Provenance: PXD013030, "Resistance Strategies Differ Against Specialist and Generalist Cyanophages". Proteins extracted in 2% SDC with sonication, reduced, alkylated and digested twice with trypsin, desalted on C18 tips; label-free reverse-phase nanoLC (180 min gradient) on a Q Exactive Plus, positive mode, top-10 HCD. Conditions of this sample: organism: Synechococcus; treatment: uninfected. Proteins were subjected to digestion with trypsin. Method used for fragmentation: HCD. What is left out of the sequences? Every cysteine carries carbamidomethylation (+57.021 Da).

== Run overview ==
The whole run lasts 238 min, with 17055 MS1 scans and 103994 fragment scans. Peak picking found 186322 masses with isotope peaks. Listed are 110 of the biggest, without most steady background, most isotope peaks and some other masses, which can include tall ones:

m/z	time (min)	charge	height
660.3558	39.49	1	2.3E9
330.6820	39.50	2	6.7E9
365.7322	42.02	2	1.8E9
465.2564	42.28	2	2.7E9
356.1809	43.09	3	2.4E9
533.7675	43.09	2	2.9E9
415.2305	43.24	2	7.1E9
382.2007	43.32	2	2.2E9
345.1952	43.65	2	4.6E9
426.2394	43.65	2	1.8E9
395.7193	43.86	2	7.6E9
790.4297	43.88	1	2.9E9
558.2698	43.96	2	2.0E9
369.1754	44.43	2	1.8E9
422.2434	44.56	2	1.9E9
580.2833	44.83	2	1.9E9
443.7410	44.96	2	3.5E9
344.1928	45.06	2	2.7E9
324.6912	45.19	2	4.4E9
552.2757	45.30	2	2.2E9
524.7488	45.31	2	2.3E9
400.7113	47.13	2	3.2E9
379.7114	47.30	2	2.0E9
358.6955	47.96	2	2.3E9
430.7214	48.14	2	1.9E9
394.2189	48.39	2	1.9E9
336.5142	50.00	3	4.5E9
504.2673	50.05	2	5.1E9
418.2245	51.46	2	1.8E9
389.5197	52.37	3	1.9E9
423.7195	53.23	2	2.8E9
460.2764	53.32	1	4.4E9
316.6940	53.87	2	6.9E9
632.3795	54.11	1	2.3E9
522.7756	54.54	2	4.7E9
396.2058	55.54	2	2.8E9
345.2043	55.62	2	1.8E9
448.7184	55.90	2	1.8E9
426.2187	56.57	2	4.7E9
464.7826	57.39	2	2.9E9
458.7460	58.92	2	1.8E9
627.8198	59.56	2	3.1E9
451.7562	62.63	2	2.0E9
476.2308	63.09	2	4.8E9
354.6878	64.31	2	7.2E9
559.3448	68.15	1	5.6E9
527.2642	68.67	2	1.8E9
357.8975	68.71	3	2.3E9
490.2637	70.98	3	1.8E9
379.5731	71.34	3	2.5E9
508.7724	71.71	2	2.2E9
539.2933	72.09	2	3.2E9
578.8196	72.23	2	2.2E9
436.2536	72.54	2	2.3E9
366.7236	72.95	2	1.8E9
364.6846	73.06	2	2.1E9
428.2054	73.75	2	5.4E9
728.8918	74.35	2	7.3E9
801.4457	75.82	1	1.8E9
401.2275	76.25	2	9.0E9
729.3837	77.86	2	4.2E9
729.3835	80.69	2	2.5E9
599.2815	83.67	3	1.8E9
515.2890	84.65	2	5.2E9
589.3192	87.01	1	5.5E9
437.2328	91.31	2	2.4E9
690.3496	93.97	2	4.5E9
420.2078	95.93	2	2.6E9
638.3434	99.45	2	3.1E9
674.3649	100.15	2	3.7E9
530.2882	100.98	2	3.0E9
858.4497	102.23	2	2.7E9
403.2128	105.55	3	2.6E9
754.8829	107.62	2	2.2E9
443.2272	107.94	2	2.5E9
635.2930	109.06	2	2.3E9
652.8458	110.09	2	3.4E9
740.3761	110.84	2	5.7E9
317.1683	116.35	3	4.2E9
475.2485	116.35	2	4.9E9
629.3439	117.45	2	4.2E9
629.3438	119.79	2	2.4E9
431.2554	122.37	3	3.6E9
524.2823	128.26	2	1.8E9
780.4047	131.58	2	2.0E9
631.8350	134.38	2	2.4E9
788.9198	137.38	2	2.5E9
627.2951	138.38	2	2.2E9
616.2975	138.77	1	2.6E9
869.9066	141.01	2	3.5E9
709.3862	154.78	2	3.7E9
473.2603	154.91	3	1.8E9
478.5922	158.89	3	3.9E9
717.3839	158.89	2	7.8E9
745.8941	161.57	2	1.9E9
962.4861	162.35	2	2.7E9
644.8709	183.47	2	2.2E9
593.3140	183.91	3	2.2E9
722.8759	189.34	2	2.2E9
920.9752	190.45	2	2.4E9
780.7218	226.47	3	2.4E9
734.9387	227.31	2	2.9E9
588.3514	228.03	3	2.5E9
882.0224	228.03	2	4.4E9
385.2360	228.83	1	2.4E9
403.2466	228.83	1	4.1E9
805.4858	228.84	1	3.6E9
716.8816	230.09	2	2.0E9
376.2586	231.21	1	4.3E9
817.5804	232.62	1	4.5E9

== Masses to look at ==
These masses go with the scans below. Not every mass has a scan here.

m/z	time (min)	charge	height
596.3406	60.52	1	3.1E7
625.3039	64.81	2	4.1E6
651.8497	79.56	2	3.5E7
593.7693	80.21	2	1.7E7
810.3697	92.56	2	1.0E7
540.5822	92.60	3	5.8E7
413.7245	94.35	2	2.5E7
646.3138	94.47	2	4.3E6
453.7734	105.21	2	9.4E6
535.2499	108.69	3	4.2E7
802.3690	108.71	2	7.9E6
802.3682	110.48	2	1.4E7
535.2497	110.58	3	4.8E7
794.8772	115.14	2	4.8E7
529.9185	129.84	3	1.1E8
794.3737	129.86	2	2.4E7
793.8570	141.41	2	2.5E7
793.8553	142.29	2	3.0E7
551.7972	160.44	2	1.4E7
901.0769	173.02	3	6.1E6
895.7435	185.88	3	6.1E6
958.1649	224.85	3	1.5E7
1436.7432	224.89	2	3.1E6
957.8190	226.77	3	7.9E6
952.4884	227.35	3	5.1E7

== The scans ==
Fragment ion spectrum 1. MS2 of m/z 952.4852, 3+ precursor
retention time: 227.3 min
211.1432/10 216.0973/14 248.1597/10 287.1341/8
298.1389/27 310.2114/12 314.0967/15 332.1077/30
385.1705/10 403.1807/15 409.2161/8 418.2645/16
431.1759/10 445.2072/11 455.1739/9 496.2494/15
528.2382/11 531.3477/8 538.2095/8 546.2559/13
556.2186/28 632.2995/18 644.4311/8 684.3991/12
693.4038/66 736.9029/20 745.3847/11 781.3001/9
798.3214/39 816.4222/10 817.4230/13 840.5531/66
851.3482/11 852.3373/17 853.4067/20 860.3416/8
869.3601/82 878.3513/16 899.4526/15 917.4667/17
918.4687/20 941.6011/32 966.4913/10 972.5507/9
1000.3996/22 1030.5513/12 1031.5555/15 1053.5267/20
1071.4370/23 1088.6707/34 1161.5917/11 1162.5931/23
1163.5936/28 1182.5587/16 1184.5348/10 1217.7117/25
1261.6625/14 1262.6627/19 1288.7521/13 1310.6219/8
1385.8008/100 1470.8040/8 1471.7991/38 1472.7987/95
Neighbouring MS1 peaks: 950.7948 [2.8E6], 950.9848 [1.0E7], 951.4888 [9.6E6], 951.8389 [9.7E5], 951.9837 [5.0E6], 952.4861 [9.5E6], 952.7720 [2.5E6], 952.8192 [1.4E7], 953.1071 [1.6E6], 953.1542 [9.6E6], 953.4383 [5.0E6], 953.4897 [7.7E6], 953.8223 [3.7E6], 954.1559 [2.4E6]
Peptide: [Gln->pyro-Glu]-QVEDTNQAMAITGGAPAEFTPVLLGITK - 99%
Assigned peaks:
m/z 248.1597: y2
m/z 418.2645: y4
m/z 531.3477: y5
m/z 644.4311: y6
m/z 840.5531: y8
m/z 941.6011: y9
m/z 1088.6707: y10
m/z 1217.7117: y11
m/z 1288.7521: y12
m/z 1385.8008: y13
m/z 693.4038: y13^2+
m/z 455.1739: b4
m/z 556.2186: b5
m/z 798.3214: b7
m/z 869.3601: b8
m/z 1000.3996: b9
m/z 1071.4370: b10
m/z 684.3991: y13-H2O^2+
m/z 538.2095: b5-H2O
m/z 781.3001: b7-NH3
m/z 851.3482: b8-H2O
m/z 852.3373: b8-NH3
m/z 216.0973: internal TN
m/z 287.1341: internal TGGA
m/z 298.1389: internal PAE
m/z 310.2114: internal PVL
m/z 445.2072: internal PAEF
m/z 546.2559: internal PAEFT
Probable second peptide in the scan: ESDVPIVMLTALGDVADR, 2+, precursor 950.99. Ions: b3 332.1077, b4 431.1759, y6 632.2995, y7 745.3847, y8 816.4222, y9 917.4667, y10 1030.5513, y11 1161.5917

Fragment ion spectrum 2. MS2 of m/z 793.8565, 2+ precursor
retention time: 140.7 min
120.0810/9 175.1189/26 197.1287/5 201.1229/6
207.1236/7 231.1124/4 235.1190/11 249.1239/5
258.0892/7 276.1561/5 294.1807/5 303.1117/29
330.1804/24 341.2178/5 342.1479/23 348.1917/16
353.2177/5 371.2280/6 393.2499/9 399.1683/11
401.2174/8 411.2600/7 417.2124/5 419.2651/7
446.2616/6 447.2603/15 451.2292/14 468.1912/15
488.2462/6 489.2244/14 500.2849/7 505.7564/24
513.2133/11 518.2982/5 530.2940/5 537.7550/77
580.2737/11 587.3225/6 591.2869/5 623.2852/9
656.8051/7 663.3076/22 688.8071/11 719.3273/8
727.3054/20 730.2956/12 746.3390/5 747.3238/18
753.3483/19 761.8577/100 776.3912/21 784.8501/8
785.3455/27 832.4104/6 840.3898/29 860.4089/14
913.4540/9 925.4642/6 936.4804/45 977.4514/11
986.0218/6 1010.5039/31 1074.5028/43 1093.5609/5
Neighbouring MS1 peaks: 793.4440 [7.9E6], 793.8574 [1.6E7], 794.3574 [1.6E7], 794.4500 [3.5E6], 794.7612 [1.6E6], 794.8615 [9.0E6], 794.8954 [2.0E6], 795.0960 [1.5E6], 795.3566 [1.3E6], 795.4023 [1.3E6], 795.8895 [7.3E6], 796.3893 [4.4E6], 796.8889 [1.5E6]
Peptide: [Gln->pyro-Glu]-QVMGNPHLM[Oxidation]EFER - 99%
Assigned peaks:
m/z 175.1189: y1
m/z 451.2292: y3
m/z 580.2737: y4
m/z 727.3054: y5
m/z 840.3898: y6
m/z 977.4514: y7
m/z 489.2244: y7^2+
m/z 1074.5028: y8
m/z 537.7550: y8^2+
m/z 623.2852: y10^2+
m/z 688.8071: y11^2+
m/z 342.1479: b3
m/z 399.1683: b4
m/z 513.2133: b5
m/z 747.3238: b7
m/z 860.4089: b8
m/z 663.3076: y5-CH4SO
m/z 776.3912: y6-CH4SO
m/z 913.4540: y7-CH4SO
m/z 1010.5039: y8-CH4SO
m/z 505.7564: y8-CH4SO^2+
m/z 591.2869: y10-CH4SO^2+
m/z 656.8051: y11-CH4SO^2+
m/z 730.2956: b7-NH3
m/z 719.3273: a7
m/z 832.4104: a8
m/z 761.8577: p-CH4SO^2+
m/z 784.8501: p-H2O^2+
m/z 785.3455: p-NH3^2+
m/z 207.1236: internal PH-CO
m/z 235.1190: internal PH
m/z 303.1117: internal MGN
m/z 120.0810: F immonium

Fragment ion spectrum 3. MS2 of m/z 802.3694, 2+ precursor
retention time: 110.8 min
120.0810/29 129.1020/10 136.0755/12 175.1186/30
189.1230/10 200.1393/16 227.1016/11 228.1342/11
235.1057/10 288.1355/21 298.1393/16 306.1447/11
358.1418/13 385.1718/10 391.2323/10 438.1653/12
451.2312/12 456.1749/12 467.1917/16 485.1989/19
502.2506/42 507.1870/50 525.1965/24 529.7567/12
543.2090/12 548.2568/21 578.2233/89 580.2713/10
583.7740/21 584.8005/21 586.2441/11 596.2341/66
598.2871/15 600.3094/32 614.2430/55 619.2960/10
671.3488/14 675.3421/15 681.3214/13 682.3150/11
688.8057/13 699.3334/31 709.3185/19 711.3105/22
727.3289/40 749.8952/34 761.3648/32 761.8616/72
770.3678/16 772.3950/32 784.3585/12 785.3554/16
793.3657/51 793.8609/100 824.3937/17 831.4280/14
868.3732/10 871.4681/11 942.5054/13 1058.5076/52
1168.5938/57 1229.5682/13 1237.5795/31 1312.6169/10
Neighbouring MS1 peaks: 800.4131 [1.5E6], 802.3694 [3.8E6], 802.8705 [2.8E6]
Against scan 2, the neutral mass is about 17.03 Da heavier. Shared peaks include scan 2's y1, y3, y4 and y11^2+.
Peptide: QVM[Oxidation]GNPHLMEFER - 99%
Assigned peaks:
m/z 175.1186: y1
m/z 451.2312: y3
m/z 580.2713: y4
m/z 711.3105: y5
m/z 824.3937: y6
m/z 1058.5076: y8
m/z 529.7567: y8^2+
m/z 1229.5682: y10
m/z 688.8057: y11^2+
m/z 228.1342: b2
m/z 358.1418: b3-NH3
m/z 200.1393: a2
m/z 770.3678: p-CH4SO^2+
m/z 793.3657: p-H2O^2+
m/z 793.8609: p-NH3^2+
m/z 120.0810: F immonium

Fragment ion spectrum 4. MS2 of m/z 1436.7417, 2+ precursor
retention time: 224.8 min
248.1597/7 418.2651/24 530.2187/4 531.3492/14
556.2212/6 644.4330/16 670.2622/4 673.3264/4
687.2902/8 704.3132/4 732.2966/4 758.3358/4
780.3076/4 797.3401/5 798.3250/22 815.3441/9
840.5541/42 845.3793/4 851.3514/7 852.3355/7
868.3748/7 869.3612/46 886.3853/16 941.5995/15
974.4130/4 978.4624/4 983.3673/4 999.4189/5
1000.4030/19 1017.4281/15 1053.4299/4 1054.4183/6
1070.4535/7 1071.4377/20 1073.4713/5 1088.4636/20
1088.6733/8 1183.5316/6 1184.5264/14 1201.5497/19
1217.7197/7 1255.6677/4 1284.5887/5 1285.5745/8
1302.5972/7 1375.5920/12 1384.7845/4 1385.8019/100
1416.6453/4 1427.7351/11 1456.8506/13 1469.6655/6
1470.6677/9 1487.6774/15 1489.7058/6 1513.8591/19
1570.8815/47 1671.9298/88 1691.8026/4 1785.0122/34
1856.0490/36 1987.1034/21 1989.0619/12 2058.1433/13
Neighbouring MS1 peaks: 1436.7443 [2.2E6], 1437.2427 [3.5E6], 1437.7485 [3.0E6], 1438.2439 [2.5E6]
Against scan 1, this peptide measures about 17.04 Da heavier. Recurring here: scan 1's y4, y5, y6, y8, y9, y10, y11 and y13. Shifted by that mass: that scan's b7 to 815.3441, b8 to 886.3853, b9 to 1017.4281, b10 to 1088.4636.
Peptide: QVEDTNQAMAITGGAPAEFTPVLLGITK - 99%
Assigned peaks:
m/z 248.1597: y2
m/z 418.2651: y4
m/z 531.3492: y5
m/z 644.4330: y6
m/z 840.5541: y8
m/z 941.5995: y9
m/z 1088.6733: y10
m/z 1217.7197: y11
m/z 1385.8019: y13
m/z 1456.8506: y14
m/z 1513.8591: y15
m/z 1570.8815: y16
m/z 1671.9298: y17
m/z 1785.0122: y18
m/z 1856.0490: y19
m/z 1987.1034: y20
m/z 2058.1433: y21
m/z 687.2902: b6
m/z 815.3441: b7
m/z 886.3853: b8
m/z 1017.4281: b9
m/z 1088.4636: b10
m/z 1201.5497: b11
m/z 1302.5972: b12
m/z 1416.6453: b14
m/z 1487.6774: b15
m/z 556.2212: b5-NH3
m/z 670.2622: b6-NH3
m/z 797.3401: b7-H2O
m/z 798.3250: b7-NH3
m/z 868.3748: b8-H2O
m/z 869.3612: b8-NH3
m/z 999.4189: b9-H2O
m/z 1000.4030: b9-NH3
m/z 1070.4535: b10-H2O
m/z 1071.4377: b10-NH3
m/z 1183.5316: b11-H2O
m/z 1184.5264: b11-NH3
m/z 1284.5887: b12-H2O
m/z 1285.5745: b12-NH3
m/z 1469.6655: b15-H2O
m/z 1427.7351: p-H2O^2+
m/z 1470.6677: b15-H2O M+1

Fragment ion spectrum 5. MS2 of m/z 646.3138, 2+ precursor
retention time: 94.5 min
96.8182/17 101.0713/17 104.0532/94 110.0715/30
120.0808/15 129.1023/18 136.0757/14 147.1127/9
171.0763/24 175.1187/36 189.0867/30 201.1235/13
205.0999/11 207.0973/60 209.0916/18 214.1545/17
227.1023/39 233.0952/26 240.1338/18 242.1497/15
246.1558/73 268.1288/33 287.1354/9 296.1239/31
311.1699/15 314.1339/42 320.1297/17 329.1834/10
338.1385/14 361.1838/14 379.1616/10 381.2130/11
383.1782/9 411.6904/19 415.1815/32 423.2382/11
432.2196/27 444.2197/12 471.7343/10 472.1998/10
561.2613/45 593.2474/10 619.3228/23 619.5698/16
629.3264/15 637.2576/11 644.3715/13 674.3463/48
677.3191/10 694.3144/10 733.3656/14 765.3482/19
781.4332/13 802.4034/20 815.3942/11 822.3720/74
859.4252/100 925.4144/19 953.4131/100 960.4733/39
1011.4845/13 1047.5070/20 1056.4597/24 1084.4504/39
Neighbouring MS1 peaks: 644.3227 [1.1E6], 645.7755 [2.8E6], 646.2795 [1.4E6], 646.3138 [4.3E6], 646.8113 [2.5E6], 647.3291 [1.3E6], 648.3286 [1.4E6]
Peptide: [Acetyl]-TTSTGQLEADAR - 90%
Assigned peaks:
m/z 175.1187: y1
m/z 246.1558: y2
m/z 361.1838: y3
m/z 432.2196: y4
m/z 561.2613: y5
m/z 674.3463: y6
m/z 802.4034: y7
m/z 859.4252: y8
m/z 960.4733: y9
m/z 1047.5070: y10
m/z 471.7343: y9-H2O^2+
m/z 227.1023: b2-H2O
m/z 314.1339: b3-H2O
m/z 415.1815: b4-H2O
m/z 472.1998: b5-H2O
m/z 287.1354: internal TGQ
m/z 101.0713: Q immonium

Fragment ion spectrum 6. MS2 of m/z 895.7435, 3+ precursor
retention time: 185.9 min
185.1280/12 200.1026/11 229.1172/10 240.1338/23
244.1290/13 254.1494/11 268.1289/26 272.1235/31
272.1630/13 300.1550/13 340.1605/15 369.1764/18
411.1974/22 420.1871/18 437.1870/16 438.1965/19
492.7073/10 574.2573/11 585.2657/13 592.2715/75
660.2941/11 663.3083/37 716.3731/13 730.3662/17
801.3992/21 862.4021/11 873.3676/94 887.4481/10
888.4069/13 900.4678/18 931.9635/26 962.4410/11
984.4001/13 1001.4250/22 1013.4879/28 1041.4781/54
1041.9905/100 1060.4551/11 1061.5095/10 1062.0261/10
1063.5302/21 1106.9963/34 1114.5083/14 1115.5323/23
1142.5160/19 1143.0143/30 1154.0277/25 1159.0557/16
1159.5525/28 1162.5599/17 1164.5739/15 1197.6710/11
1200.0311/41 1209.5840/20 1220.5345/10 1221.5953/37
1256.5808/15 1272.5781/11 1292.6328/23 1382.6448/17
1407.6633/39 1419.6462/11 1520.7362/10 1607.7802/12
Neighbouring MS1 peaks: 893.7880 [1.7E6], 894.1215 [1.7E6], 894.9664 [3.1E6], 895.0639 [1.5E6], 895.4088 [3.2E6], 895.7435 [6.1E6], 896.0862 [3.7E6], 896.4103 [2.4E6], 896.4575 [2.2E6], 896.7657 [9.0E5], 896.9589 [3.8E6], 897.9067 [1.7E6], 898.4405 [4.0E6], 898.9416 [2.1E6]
Peptide: TAIDAMGTAEGFHGYGPEQGYGWLR selected as M+1 - 90%
Assigned peaks:
m/z 1162.5599: y10
m/z 663.3083: y11^2+
m/z 1382.6448: y12
m/z 862.4021: y15^2+
m/z 962.4410: y17^2+
m/z 1041.4781: y19^2+
m/z 1106.9963: y20^2+
m/z 1142.5160: y21^2+
m/z 1200.0311: y22^2+
m/z 1256.5808: y23^2+
m/z 660.2941: b7
m/z 585.2657: b6-H2O
m/z 1143.0143: y21^2+ M+1

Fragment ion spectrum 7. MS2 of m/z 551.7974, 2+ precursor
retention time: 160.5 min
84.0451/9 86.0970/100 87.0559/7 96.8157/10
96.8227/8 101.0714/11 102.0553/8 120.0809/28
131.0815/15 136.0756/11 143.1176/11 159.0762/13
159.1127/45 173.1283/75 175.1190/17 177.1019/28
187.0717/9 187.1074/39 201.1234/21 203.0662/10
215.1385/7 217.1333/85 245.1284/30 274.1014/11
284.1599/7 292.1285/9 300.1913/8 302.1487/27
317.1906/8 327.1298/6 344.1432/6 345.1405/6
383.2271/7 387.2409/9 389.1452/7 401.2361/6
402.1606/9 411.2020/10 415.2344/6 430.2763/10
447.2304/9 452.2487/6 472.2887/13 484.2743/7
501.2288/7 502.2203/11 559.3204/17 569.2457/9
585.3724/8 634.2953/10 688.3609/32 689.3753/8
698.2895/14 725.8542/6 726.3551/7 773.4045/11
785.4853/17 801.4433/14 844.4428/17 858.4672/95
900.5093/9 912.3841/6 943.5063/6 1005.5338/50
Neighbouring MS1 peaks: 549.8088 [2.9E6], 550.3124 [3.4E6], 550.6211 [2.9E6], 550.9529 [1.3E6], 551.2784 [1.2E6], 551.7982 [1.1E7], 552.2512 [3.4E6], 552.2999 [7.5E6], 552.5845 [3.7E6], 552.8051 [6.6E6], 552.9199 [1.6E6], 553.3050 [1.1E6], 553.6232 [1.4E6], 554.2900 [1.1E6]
Peptide: PFGLEELAAR - 99%
Assigned peaks:
m/z 175.1190: y1
m/z 317.1906: y3
m/z 430.2763: y4
m/z 559.3204: y5
m/z 688.3609: y6
m/z 801.4433: y7
m/z 858.4672: y8
m/z 1005.5338: y9
m/z 245.1284: b2
m/z 302.1487: b3
m/z 415.2344: b4
m/z 217.1333: a2
m/z 387.2409: a4
m/z 84.0451: E-H2O immonium
m/z 86.0970: L/I immonium
m/z 102.0553: E immonium
m/z 120.0809: F immonium

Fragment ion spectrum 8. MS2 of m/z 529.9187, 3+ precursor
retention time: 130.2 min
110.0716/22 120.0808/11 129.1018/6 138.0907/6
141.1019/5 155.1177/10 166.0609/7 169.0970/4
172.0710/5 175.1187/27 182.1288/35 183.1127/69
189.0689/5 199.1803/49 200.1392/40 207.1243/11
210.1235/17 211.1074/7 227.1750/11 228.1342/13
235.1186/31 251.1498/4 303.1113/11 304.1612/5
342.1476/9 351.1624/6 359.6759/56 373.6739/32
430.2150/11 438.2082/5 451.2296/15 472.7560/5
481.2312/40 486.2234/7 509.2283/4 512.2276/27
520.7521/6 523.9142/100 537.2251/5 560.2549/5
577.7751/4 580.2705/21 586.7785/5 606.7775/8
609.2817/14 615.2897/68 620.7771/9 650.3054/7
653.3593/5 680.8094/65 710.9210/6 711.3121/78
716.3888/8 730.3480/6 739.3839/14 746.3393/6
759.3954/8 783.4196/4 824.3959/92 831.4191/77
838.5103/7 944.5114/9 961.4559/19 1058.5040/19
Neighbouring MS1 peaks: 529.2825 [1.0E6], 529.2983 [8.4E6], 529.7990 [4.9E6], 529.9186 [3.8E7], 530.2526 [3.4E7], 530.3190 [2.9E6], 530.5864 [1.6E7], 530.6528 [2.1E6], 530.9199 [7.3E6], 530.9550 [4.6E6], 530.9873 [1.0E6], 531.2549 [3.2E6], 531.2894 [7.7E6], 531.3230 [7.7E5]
Relative to scan 3, the neutral mass is about 15.99 Da lighter. Recurring here: that scan's b2, y1, y3, y4, y5, y6 and y8. Moved by the same mass, divided by the ion's charge: scan 3's y11^2+ to 680.8094.
Peptide: QVMGNPHLMEFER - 99%
Assigned peaks:
m/z 175.1187: y1
m/z 304.1612: y2
m/z 451.2296: y3
m/z 580.2705: y4
m/z 711.3121: y5
m/z 824.3959: y6
m/z 961.4559: y7
m/z 481.2312: y7^2+
m/z 1058.5040: y8
m/z 586.7785: y9^2+
m/z 615.2897: y10^2+
m/z 680.8094: y11^2+
m/z 730.3480: y12^2+
m/z 228.1342: b2
m/z 520.7521: y8-H2O^2+
m/z 577.7751: y9-H2O^2+
m/z 606.7775: y10-NH3^2+
m/z 210.1235: b2-H2O
m/z 211.1074: b2-NH3
m/z 342.1476: b3-NH3
m/z 512.2276: b5-H2O
m/z 609.2817: b6-H2O
m/z 746.3393: b7-H2O
m/z 373.6739: b7-H2O^2+
m/z 430.2150: b8-H2O^2+
m/z 560.2549: b10-H2O^2+
m/z 200.1392: a2
m/z 523.9142: p-H2O^3+
m/z 172.0710: internal GN
m/z 189.0689: internal MG
m/z 207.1243: internal PH-CO
m/z 235.1186: internal PH
m/z 251.1498: internal HL
m/z 303.1113: internal MGN
m/z 110.0716: H immonium
m/z 120.0808: F immonium

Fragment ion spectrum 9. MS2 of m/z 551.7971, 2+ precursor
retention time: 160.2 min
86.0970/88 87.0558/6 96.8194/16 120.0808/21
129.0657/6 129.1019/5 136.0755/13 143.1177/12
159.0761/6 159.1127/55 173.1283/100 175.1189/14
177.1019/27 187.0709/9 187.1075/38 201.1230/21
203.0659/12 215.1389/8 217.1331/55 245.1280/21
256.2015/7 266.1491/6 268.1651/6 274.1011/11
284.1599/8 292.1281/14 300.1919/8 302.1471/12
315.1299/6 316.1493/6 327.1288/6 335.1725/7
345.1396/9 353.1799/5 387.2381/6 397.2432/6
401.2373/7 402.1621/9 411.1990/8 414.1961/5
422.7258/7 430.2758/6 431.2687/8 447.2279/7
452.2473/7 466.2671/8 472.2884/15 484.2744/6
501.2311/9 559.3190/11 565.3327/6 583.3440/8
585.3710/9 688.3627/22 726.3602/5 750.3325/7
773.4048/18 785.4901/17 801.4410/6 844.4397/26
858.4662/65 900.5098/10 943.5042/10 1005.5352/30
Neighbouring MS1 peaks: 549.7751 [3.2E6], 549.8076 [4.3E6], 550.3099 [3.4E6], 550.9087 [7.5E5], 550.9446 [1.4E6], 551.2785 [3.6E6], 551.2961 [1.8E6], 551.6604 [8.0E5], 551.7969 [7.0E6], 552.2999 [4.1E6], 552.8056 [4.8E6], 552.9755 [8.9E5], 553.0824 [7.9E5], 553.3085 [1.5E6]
The same precursor as scan 7 and at about the same time. Shared peaks include that scan's b3, y1, y4, y5, y6, y7, y8 and y9.
Peptide: PFGLEELAAR - 99%
Assigned peaks:
m/z 175.1189: y1
m/z 430.2758: y4
m/z 559.3190: y5
m/z 688.3627: y6
m/z 801.4410: y7
m/z 858.4662: y8
m/z 1005.5352: y9
m/z 245.1280: b2
m/z 302.1471: b3
m/z 217.1331: a2
m/z 86.0970: L/I immonium
m/z 120.0808: F immonium

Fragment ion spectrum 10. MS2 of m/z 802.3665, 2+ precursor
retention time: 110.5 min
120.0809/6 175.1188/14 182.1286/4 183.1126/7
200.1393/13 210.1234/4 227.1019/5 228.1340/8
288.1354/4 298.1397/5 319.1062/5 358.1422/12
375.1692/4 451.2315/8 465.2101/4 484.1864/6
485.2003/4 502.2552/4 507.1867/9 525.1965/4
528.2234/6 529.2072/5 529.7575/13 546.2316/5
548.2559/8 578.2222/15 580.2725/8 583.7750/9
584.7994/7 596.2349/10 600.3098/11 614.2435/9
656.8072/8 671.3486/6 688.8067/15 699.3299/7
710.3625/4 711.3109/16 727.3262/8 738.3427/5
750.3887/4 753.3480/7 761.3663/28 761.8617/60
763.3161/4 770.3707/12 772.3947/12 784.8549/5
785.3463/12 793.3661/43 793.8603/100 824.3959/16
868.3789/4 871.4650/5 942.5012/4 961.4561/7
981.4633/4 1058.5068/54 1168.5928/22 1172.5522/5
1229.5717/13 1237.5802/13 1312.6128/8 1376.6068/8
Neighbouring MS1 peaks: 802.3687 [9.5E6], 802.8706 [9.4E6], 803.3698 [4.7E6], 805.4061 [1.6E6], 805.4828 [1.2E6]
The same precursor as scan 3 and at about the same time. The peaks in common include scan 3's y3, y4, y5, y6, y8, y8^2+, y10 and y11^2+.
Peptide: QVM[Oxidation]GNPHLMEFER - 90%
Assigned peaks:
m/z 175.1188: y1
m/z 451.2315: y3
m/z 580.2725: y4
m/z 711.3109: y5
m/z 824.3959: y6
m/z 961.4561: y7
m/z 1058.5068: y8
m/z 529.7575: y8^2+
m/z 1172.5522: y9
m/z 1229.5717: y10
m/z 1376.6068: y11
m/z 688.8067: y11^2+
m/z 738.3427: y12^2+
m/z 228.1340: b2
m/z 375.1692: b3
m/z 546.2316: b5
m/z 1312.6128: y11-CH4SO
m/z 656.8072: y11-CH4SO^2+
m/z 210.1234: b2-H2O
m/z 358.1422: b3-NH3
m/z 528.2234: b5-H2O
m/z 529.2072: b5-NH3
m/z 763.3161: b7-NH3
m/z 200.1393: a2
m/z 770.3707: p-CH4SO^2+
m/z 793.3661: p-H2O^2+
m/z 793.8603: p-NH3^2+
m/z 319.1062: internal M[Oxidation]GN
m/z 120.0809: F immonium

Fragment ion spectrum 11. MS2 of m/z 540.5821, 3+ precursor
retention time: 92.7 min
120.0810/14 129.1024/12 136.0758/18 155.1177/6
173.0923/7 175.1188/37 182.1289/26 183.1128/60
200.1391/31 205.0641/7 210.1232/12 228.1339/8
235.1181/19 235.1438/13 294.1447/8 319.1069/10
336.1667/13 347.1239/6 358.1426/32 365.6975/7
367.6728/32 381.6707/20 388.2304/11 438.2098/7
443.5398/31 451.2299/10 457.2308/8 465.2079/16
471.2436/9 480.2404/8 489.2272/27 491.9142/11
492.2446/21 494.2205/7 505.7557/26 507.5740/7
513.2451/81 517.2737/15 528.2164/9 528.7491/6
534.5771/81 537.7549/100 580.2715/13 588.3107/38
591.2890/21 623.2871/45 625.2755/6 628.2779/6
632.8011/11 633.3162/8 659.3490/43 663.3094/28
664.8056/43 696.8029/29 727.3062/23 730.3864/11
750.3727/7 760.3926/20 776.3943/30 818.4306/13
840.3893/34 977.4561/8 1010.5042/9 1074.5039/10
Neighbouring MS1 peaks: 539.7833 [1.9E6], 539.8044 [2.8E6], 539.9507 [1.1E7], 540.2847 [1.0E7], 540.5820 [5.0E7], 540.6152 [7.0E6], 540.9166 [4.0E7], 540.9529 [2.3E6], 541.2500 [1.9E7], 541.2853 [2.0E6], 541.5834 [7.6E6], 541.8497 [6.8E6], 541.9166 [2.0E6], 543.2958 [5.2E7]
Relative to scan 3, this peptide measures about 16.00 Da heavier. The peaks in common include that scan's b2, y1, y3 and y4. Shifted by that mass, divided by the ion's charge: that scan's y5 to 727.3062, y6 to 840.3893, y8 to 1074.5039, y8^2+ to 537.7549, y11^2+ to 696.8029.
Peptide: QVM[Oxidation]GNPHLM[Oxidation]EFER - 99%
Assigned peaks:
m/z 175.1188: y1
m/z 451.2299: y3
m/z 580.2715: y4
m/z 727.3062: y5
m/z 840.3893: y6
m/z 977.4561: y7
m/z 489.2272: y7^2+
m/z 1074.5039: y8
m/z 537.7549: y8^2+
m/z 623.2871: y10^2+
m/z 696.8029: y11^2+
m/z 228.1339: b2
m/z 663.3094: y5-CH4SO
m/z 776.3943: y6-CH4SO
m/z 457.2308: y7-CH4SO^2+
m/z 1010.5042: y8-CH4SO
m/z 505.7557: y8-CH4SO^2+
m/z 528.7491: y8-H2O^2+
m/z 591.2890: y10-CH4SO^2+
m/z 664.8056: y11-CH4SO^2+
m/z 210.1232: b2-H2O
m/z 358.1426: b3-NH3
m/z 625.2755: b6-H2O
m/z 381.6707: b7-H2O^2+
m/z 438.2098: b8-H2O^2+
m/z 200.1391: a2
m/z 534.5771: p-H2O^3+
m/z 205.0641: internal M[Oxidation]G
m/z 235.1181: internal PH
m/z 319.1069: internal M[Oxidation]GN
m/z 120.0810: F immonium

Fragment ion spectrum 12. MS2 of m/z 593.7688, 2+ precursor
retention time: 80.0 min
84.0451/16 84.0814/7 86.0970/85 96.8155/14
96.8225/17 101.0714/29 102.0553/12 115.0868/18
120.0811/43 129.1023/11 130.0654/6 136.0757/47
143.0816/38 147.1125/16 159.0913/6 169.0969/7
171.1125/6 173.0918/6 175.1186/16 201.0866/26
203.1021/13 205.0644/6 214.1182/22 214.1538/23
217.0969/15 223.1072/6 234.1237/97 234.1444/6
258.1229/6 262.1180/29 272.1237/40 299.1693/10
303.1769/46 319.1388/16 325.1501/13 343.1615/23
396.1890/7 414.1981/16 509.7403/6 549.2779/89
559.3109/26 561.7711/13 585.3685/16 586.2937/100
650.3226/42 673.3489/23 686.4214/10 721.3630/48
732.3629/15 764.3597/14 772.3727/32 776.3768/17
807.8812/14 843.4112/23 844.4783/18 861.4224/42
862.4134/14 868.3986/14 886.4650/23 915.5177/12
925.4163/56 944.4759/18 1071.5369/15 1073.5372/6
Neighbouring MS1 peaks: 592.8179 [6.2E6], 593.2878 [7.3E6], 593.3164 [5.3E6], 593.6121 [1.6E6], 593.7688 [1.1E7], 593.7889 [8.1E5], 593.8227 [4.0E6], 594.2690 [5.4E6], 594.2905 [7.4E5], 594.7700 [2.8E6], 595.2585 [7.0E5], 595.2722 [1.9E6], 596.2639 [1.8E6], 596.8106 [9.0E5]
Peptide: NFGM[Oxidation]ATPGGYR - 99%
Assigned peaks:
m/z 175.1186: y1
m/z 549.2779: y5
m/z 650.3226: y6
m/z 721.3630: y7
m/z 868.3986: y8
m/z 925.4163: y9
m/z 262.1180: b2
m/z 319.1388: b3
m/z 861.4224: y9-CH4SO
m/z 234.1237: a2
m/z 561.7711: p-CH4SO^2+
m/z 120.0811: F immonium
m/z 136.0757: Y immonium
Probable second peptide in the scan: AAAEAWPADQR, 2+, precursor 593.29. Ions: b2 143.0816, b3 214.1182, y2 303.1769, b4 343.1615, b5 414.1981, y5 586.2937, y6 772.3727, y7 843.4112

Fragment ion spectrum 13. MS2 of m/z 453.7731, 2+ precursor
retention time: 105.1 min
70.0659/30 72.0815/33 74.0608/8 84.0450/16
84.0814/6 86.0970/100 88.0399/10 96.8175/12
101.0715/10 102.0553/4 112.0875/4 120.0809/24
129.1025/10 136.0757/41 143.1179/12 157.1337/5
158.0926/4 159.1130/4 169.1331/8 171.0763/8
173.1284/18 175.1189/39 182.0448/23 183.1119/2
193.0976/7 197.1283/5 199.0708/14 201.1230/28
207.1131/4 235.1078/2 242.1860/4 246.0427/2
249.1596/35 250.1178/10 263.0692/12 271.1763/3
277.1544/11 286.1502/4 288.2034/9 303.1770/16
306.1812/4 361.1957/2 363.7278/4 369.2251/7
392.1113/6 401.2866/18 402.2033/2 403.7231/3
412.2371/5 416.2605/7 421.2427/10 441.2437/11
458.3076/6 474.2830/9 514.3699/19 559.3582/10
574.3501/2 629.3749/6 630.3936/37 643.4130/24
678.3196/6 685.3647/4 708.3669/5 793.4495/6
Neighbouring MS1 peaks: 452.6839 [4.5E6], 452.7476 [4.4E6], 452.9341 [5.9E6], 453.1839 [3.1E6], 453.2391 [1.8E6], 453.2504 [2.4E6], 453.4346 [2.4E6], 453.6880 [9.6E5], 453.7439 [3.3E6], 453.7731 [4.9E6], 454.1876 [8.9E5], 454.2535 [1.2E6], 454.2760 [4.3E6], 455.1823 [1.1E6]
Peptide: LYATGIIR - 99%
Assigned peaks:
m/z 175.1189: y1
m/z 288.2034: y2
m/z 401.2866: y3
m/z 458.3076: y4
m/z 559.3582: y5
m/z 630.3936: y6
m/z 793.4495: y7
m/z 277.1544: b2
m/z 158.0926: y1-NH3
m/z 271.1763: y2-NH3
m/z 249.1596: a2
m/z 74.0608: T immonium
m/z 86.0970: L/I immonium
m/z 112.0875: R-NH3 immonium
m/z 136.0757: Y immonium

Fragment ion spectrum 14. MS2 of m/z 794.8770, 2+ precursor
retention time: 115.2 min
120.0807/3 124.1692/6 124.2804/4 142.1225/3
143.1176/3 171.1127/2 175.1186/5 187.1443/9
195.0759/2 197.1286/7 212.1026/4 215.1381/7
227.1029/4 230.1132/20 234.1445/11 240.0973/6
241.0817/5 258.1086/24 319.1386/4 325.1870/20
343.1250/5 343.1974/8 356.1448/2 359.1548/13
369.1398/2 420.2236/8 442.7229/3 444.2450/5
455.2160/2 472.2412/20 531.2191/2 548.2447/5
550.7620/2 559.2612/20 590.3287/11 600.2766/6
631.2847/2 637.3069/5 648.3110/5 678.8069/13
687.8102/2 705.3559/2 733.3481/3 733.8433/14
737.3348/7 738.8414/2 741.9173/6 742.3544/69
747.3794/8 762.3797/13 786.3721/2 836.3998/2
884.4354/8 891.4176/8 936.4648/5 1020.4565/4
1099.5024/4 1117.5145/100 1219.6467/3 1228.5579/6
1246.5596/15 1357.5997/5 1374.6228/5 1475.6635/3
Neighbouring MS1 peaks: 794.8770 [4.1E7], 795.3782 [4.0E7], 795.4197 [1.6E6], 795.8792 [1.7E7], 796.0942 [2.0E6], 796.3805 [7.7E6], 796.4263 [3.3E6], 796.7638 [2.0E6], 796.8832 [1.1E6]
Peptide: ITQEPEEGDGLWSK - 99%
Assigned peaks:
m/z 234.1445: y2
m/z 420.2236: y3
m/z 590.3287: y5
m/z 705.3559: y6
m/z 762.3797: y7
m/z 891.4176: y8
m/z 1020.4565: y9
m/z 1117.5145: y10
m/z 559.2612: y10^2+
m/z 1246.5596: y11
m/z 1374.6228: y12
m/z 687.8102: y12^2+
m/z 1475.6635: y13
m/z 215.1381: b2
m/z 343.1974: b3
m/z 472.2412: b4
m/z 1099.5024: y10-H2O
m/z 1228.5579: y11-H2O
m/z 1357.5997: y12-NH3
m/z 678.8069: y12-H2O^2+
m/z 197.1286: b2-H2O
m/z 325.1870: b3-H2O
m/z 455.2160: b4-NH3
m/z 187.1443: a2
m/z 444.2450: a4
m/z 143.1176: internal GL-CO
m/z 171.1127: internal GL
m/z 212.1026: internal TQ-H2O
m/z 227.1029: internal EP
m/z 230.1132: internal TQ
m/z 240.0973: internal QE-H2O
m/z 258.1086: internal QE
m/z 356.1448: internal EPE
m/z 359.1548: internal TQE

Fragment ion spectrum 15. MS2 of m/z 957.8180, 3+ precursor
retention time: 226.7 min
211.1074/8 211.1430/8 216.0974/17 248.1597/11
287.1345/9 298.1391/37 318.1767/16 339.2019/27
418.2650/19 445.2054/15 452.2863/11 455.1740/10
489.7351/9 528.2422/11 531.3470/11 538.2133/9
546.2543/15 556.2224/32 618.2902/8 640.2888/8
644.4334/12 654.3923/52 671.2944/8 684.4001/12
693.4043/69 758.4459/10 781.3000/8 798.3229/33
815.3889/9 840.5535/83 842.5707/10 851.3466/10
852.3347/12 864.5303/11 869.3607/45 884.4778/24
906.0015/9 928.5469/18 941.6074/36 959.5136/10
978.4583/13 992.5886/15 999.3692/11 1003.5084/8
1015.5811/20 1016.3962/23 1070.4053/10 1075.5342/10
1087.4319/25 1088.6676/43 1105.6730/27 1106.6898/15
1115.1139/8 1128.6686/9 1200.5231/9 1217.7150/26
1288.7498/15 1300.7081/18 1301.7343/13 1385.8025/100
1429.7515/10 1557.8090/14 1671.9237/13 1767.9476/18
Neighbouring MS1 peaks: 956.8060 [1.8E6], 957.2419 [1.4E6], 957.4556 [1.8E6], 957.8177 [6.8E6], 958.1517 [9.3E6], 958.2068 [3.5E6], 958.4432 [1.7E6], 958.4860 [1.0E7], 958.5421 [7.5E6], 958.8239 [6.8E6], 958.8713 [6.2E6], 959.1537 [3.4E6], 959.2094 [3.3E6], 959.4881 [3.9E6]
Against scan 1, the neutral mass is about 16.00 Da heavier. The peaks in common include scan 1's y6, y8, y9, y10, y11, y12, y13 and y13^2+. Shifted by that mass: that scan's b9 to 1016.3962, b10 to 1087.4319.
Peptide: [Gln->pyro-Glu]-QVEDTNQAM[Oxidation]AITGGAPAEFTPVLLGITK - 99%
Assigned peaks:
m/z 248.1597: y2
m/z 418.2650: y4
m/z 531.3470: y5
m/z 644.4334: y6
m/z 840.5535: y8
m/z 941.6074: y9
m/z 1088.6676: y10
m/z 1217.7150: y11
m/z 1288.7498: y12
m/z 1385.8025: y13
m/z 693.4043: y13^2+
m/z 1671.9237: y17
m/z 211.1074: b2
m/z 455.1740: b4
m/z 556.2224: b5
m/z 798.3229: b7
m/z 869.3607: b8
m/z 1016.3962: b9
m/z 1087.4319: b10
m/z 1200.5231: b11
m/z 684.4001: y13-H2O^2+
m/z 538.2133: b5-H2O
m/z 781.3000: b7-NH3
m/z 851.3466: b8-H2O
m/z 852.3347: b8-NH3
m/z 999.3692: b9-NH3
m/z 1070.4053: b10-NH3
m/z 216.0974: internal TN
m/z 287.1345: internal TGGA
m/z 298.1391: internal PAE
m/z 445.2054: internal PAEF
m/z 546.2543: internal PAEFT

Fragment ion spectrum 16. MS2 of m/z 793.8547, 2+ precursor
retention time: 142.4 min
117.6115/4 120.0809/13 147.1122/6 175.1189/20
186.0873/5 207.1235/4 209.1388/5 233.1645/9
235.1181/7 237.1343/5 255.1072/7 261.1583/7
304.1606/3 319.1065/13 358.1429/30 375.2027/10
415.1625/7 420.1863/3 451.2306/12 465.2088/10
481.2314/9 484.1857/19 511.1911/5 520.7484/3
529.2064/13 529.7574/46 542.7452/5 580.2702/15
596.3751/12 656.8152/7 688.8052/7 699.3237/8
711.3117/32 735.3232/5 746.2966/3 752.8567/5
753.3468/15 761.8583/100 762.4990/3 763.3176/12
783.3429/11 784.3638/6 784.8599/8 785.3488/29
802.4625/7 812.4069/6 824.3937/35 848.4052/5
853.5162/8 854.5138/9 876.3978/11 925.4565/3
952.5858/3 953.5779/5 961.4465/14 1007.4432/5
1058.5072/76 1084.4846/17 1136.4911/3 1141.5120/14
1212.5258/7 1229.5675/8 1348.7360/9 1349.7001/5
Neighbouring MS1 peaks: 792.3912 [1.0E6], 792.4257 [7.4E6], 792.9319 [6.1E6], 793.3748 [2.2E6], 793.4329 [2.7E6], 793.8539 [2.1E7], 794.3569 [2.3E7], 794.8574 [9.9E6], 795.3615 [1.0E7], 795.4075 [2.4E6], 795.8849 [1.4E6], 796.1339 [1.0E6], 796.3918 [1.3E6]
Same precursor as scan 2, but 2 min later. A modification may sit on another residue here, which would move the fragments between the two sites. The peaks in common include scan 2's y1, y3, y4 and y11^2+.
Peptide: [Gln->pyro-Glu]-QVM[Oxidation]GNPHLMEFER - 99%
Assigned peaks:
m/z 175.1189: y1
m/z 304.1606: y2
m/z 451.2306: y3
m/z 580.2702: y4
m/z 711.3117: y5
m/z 824.3937: y6
m/z 961.4465: y7
m/z 481.2314: y7^2+
m/z 1058.5072: y8
m/z 529.7574: y8^2+
m/z 1229.5675: y10
m/z 688.8052: y11^2+
m/z 358.1429: b3
m/z 415.1625: b4
m/z 529.2064: b5
m/z 763.3176: b7
m/z 876.3978: b8
m/z 1007.4432: b9
m/z 1136.4911: b10
m/z 520.7484: y8-H2O^2+
m/z 465.2088: b5-CH4SO
m/z 511.1911: b5-H2O
m/z 699.3237: b7-CH4SO
m/z 746.2966: b7-NH3
m/z 812.4069: b8-CH4SO
m/z 735.3232: a7
m/z 848.4052: a8
m/z 761.8583: p-CH4SO^2+
m/z 784.8599: p-H2O^2+
m/z 785.3488: p-NH3^2+
m/z 207.1235: internal PH-CO
m/z 235.1181: internal PH
m/z 319.1065: internal M[Oxidation]GN
m/z 120.0809: F immonium

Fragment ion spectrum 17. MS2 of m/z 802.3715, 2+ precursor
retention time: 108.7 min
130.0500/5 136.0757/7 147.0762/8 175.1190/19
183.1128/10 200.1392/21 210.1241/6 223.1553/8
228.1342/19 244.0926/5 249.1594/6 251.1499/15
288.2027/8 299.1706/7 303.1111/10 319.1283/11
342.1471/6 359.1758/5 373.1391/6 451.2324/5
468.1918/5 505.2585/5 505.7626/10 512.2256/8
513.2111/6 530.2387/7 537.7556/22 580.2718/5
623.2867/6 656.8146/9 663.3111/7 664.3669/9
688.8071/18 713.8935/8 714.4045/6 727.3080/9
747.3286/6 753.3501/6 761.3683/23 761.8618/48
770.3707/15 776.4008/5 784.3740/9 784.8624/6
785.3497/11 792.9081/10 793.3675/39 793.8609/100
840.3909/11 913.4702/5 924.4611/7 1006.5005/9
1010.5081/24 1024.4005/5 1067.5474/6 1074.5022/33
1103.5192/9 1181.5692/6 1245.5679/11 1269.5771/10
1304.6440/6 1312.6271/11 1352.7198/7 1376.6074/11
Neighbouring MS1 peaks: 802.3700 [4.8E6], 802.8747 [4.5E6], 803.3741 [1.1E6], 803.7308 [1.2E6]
Same precursor as scan 3, but 2 min earlier. A modification may sit on another residue here, which would move the fragments between the two sites. The peaks in common include that scan's b2, y1, y3, y4 and y11^2+.
Peptide: QVMGNPHLM[Oxidation]EFER - 99%
Assigned peaks:
m/z 175.1190: y1
m/z 451.2324: y3
m/z 580.2718: y4
m/z 727.3080: y5
m/z 840.3909: y6
m/z 1074.5022: y8
m/z 537.7556: y8^2+
m/z 1245.5679: y10
m/z 623.2867: y10^2+
m/z 1376.6074: y11
m/z 688.8071: y11^2+
m/z 228.1342: b2
m/z 359.1758: b3
m/z 530.2387: b5
m/z 663.3111: y5-CH4SO
m/z 1010.5081: y8-CH4SO
m/z 1181.5692: y10-CH4SO
m/z 210.1241: b2-H2O
m/z 342.1471: b3-NH3
m/z 512.2256: b5-H2O
m/z 513.2111: b5-NH3
m/z 747.3286: b7-NH3
m/z 200.1392: a2
m/z 770.3707: p-CH4SO^2+
m/z 793.3675: p-H2O^2+
m/z 793.8609: p-NH3^2+
m/z 223.1553: internal HL-CO
m/z 251.1499: internal HL
m/z 303.1111: internal MGN

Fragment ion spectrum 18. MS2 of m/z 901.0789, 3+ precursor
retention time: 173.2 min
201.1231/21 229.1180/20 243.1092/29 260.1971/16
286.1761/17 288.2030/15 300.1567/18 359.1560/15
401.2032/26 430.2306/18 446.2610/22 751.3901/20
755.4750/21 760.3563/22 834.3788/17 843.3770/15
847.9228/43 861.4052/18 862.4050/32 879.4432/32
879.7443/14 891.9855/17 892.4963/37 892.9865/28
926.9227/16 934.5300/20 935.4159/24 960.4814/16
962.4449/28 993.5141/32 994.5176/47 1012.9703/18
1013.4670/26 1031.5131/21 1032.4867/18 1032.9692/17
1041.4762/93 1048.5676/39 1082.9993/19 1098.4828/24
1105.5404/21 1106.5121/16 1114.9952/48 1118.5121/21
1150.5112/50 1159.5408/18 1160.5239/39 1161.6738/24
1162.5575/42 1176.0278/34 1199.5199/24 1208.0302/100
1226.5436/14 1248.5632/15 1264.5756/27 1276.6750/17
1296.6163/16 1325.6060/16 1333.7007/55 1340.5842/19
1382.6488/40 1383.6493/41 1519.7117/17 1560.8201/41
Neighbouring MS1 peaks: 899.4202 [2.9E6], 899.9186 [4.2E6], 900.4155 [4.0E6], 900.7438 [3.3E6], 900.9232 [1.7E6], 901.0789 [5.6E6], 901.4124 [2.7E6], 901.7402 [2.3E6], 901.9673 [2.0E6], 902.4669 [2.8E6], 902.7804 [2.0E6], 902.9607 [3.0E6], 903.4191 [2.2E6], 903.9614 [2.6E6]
Peptide: TAIDAM[Oxidation]GTAEGFHGYGPEQGYGWLR selected as M+1 - 99%
Assigned peaks:
m/z 288.2030: y2
m/z 751.3901: y6
m/z 879.4432: y7
m/z 1105.5404: y9
m/z 1162.5575: y10
m/z 1382.6488: y12
m/z 1519.7117: y13
m/z 760.3563: y13^2+
m/z 862.4050: y15^2+
m/z 926.9227: y16^2+
m/z 962.4449: y17^2+
m/z 1012.9703: y18^2+
m/z 1041.4762: y19^2+
m/z 1114.9952: y20^2+
m/z 1150.5112: y21^2+
m/z 1208.0302: y22^2+
m/z 1264.5756: y23^2+
m/z 843.3770: y23^3+
m/z 286.1761: b3
m/z 401.2032: b4
m/z 1032.9692: y19-NH3^2+
m/z 1082.9993: y20-CH4SO^2+
m/z 1118.5121: y21-CH4SO^2+
m/z 1176.0278: y22-CH4SO^2+
m/z 1199.5199: y22-NH3^2+
m/z 201.1231: internal ID-CO
m/z 229.1180: internal ID
m/z 300.1567: internal AID
m/z 359.1560: internal GTAE
m/z 1013.4670: y18^2+ M+1
m/z 1383.6493: y12 M+1

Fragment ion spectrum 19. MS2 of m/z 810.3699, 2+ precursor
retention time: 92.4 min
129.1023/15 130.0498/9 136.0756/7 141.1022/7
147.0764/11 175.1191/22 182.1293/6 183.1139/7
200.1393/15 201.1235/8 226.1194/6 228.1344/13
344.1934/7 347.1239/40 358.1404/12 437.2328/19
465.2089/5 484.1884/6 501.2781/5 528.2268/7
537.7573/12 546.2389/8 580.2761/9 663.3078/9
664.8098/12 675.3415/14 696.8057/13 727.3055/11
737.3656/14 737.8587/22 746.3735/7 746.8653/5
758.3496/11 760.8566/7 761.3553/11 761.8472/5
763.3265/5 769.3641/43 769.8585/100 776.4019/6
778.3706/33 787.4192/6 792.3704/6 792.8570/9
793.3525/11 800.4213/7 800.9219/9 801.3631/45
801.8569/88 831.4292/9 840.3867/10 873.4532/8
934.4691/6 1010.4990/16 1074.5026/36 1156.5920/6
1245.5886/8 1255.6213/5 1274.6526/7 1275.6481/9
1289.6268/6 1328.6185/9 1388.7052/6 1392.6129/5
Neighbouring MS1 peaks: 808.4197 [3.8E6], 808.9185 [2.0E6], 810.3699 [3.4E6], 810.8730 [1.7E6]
Same neutral mass as scan 11, at another charge and at about the same time. Shared peaks include scan 11's b2, y1, y4, y5, y6, y8, y8^2+ and y11^2+.
Peptide: QVM[Oxidation]GNPHLM[Oxidation]EFER - 99%
Assigned peaks:
m/z 175.1191: y1
m/z 580.2761: y4
m/z 727.3055: y5
m/z 840.3867: y6
m/z 1074.5026: y8
m/z 537.7573: y8^2+
m/z 1245.5886: y10
m/z 1392.6129: y11
m/z 696.8057: y11^2+
m/z 228.1344: b2
m/z 546.2389: b5
m/z 663.3078: y5-CH4SO
m/z 664.8098: y11-CH4SO^2+
m/z 358.1404: b3-NH3
m/z 528.2268: b5-H2O
m/z 763.3265: b7-NH3
m/z 200.1393: a2
m/z 778.3706: p-CH4SO^2+
m/z 801.3631: p-H2O^2+
m/z 801.8569: p-NH3^2+

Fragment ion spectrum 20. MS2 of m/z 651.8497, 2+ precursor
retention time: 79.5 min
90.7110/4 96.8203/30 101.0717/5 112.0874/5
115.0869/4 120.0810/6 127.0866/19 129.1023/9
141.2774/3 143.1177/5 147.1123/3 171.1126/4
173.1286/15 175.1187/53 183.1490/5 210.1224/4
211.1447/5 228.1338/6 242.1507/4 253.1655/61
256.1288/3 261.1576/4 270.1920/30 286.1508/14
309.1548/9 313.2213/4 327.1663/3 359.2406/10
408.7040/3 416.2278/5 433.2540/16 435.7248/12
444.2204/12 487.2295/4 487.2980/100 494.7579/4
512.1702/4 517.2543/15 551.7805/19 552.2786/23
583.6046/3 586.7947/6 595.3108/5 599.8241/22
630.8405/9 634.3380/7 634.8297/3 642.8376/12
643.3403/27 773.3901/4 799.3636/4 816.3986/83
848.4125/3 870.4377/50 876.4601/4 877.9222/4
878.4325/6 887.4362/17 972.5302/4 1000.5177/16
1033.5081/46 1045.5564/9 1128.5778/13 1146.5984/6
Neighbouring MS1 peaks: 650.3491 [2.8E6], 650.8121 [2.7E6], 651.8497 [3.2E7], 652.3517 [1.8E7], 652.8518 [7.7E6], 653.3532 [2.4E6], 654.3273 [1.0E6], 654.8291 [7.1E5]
Peptide: LRYPGNDAIQR - 99%
Assigned peaks:
m/z 175.1187: y1
m/z 487.2980: y4
m/z 773.3901: y7
m/z 870.4377: y8
m/z 435.7248: y8^2+
m/z 1033.5081: y9
m/z 517.2543: y9^2+
m/z 595.3108: y10^2+
m/z 270.1920: b2
m/z 433.2540: b3
m/z 816.3986: b7
m/z 408.7040: b7^2+
m/z 887.4362: b8
m/z 444.2204: b8^2+
m/z 1000.5177: b9
m/z 1128.5778: b10
m/z 286.1508: y2-NH3
m/z 586.7947: y10-NH3^2+
m/z 253.1655: b2-NH3
m/z 416.2278: b3-NH3
m/z 799.3636: b7-NH3
m/z 972.5302: a9
m/z 642.8376: p-H2O^2+
m/z 643.3403: p-NH3^2+
m/z 242.1507: internal IQ
m/z 101.0717: Q immonium
m/z 112.0874: R-NH3 immonium

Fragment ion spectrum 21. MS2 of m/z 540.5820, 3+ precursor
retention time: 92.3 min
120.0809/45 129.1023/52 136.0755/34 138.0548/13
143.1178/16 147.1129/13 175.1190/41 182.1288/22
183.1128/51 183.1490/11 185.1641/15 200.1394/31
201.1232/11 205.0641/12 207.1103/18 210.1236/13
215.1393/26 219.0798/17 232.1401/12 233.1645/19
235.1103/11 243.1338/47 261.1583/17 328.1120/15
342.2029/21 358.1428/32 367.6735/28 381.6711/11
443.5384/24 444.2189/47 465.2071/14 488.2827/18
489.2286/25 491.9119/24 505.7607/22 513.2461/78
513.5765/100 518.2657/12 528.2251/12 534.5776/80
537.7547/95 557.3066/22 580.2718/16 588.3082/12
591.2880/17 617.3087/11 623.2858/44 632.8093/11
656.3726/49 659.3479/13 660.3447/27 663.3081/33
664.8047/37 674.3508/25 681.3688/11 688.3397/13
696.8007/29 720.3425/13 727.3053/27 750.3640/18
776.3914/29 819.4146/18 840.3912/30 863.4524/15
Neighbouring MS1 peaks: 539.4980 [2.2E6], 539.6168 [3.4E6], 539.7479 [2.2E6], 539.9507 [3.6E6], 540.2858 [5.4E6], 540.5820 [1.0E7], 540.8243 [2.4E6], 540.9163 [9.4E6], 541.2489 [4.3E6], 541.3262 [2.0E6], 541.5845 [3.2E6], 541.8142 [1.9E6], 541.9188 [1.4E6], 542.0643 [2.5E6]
Same precursor as scan 11 and at about the same time. The peaks in common include that scan's y1, y4, y5, y6, y7^2+, y8^2+, y10^2+ and y11^2+.
Peptide: QVM[Oxidation]GNPHLM[Oxidation]EFER - 99%
Assigned peaks:
m/z 175.1190: y1
m/z 580.2718: y4
m/z 727.3053: y5
m/z 840.3912: y6
m/z 489.2286: y7^2+
m/z 537.7547: y8^2+
m/z 623.2858: y10^2+
m/z 696.8007: y11^2+
m/z 663.3081: y5-CH4SO
m/z 776.3914: y6-CH4SO
m/z 591.2880: y10-CH4SO^2+
m/z 664.8047: y11-CH4SO^2+
m/z 210.1236: b2-H2O
m/z 358.1428: b3-NH3
m/z 528.2251: b5-H2O
m/z 381.6711: b7-H2O^2+
m/z 200.1394: a2
m/z 534.5776: p-H2O^3+
m/z 120.0809: F immonium

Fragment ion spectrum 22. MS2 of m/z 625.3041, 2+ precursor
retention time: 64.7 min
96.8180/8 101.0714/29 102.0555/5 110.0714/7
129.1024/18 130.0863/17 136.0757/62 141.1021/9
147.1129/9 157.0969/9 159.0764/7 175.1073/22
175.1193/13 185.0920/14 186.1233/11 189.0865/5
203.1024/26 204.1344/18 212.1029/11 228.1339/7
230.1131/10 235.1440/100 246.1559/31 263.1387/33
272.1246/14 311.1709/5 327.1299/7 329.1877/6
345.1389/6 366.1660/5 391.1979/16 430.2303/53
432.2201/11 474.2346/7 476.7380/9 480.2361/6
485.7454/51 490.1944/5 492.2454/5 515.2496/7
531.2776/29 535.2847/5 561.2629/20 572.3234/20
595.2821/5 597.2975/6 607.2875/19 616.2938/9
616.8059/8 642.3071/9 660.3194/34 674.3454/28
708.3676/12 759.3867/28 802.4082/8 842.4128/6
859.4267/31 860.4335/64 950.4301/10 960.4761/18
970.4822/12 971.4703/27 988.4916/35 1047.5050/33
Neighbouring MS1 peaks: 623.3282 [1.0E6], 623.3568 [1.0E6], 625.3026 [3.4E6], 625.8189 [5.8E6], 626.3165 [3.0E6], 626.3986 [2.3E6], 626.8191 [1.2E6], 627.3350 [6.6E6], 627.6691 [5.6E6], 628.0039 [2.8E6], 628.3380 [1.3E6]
Relative to scan 5, the neutral mass is about 42.02 Da lighter. Recurring here: scan 5's y2, y4, y5, y6, y7, y8, y9 and y10.
Peptide: TTSTGQLEADAR - 99%
Assigned peaks:
m/z 175.1193: y1
m/z 246.1559: y2
m/z 432.2201: y4
m/z 561.2629: y5
m/z 674.3454: y6
m/z 802.4082: y7
m/z 859.4267: y8
m/z 960.4761: y9
m/z 1047.5050: y10
m/z 203.1024: b2
m/z 515.2496: y10-H2O^2+
m/z 185.0920: b2-H2O
m/z 272.1246: b3-H2O
m/z 175.1073: a2
m/z 616.2938: p-H2O^2+
m/z 101.0714: Q immonium
m/z 102.0555: E immonium
Probable second peptide in the scan: YVQTVETPEGK, 2+, precursor 625.82. Ions: y1 147.1129, y2 204.1344, b2 263.1387, b3 391.1979, y4 430.2303, b4 492.2454, y5 531.2776, y6 660.3194, y7 759.3867, y8 860.4335, y9 988.4916

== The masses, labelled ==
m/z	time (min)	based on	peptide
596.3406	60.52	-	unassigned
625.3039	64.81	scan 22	TTSTGQLEADAR
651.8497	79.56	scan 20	LRYPGNDAIQR
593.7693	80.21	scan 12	NFGM[Oxidation]ATPGGYR
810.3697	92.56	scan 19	QVM[Oxidation]GNPHLM[Oxidation]EFER
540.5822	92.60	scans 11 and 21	QVM[Oxidation]GNPHLM[Oxidation]EFER
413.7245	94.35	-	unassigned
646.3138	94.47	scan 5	[Acetyl]-TTSTGQLEADAR
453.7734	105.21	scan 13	LYATGIIR
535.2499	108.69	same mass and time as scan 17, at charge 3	QVMGNPHLM[Oxidation]EFER
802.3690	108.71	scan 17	QVMGNPHLM[Oxidation]EFER
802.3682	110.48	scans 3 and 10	QVM[Oxidation]GNPHLMEFER
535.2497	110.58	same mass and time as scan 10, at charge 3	QVM[Oxidation]GNPHLMEFER
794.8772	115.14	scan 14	ITQEPEEGDGLWSK
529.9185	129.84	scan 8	QVMGNPHLMEFER
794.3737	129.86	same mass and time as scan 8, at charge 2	QVMGNPHLMEFER
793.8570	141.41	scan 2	[Gln->pyro-Glu]-QVMGNPHLM[Oxidation]EFER
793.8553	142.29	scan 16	[Gln->pyro-Glu]-QVM[Oxidation]GNPHLMEFER
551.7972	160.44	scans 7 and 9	PFGLEELAAR
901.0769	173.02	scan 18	TAIDAM[Oxidation]GTAEGFHGYGPEQGYGWLR selected as M+1
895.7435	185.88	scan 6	TAIDAMGTAEGFHGYGPEQGYGWLR selected as M+1
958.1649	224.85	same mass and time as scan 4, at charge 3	QVEDTNQAMAITGGAPAEFTPVLLGITK
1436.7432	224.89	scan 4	QVEDTNQAMAITGGAPAEFTPVLLGITK
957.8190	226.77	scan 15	[Gln->pyro-Glu]-QVEDTNQAM[Oxidation]AITGGAPAEFTPVLLGITK
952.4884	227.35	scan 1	[Gln->pyro-Glu]-QVEDTNQAMAITGGAPAEFTPVLLGITK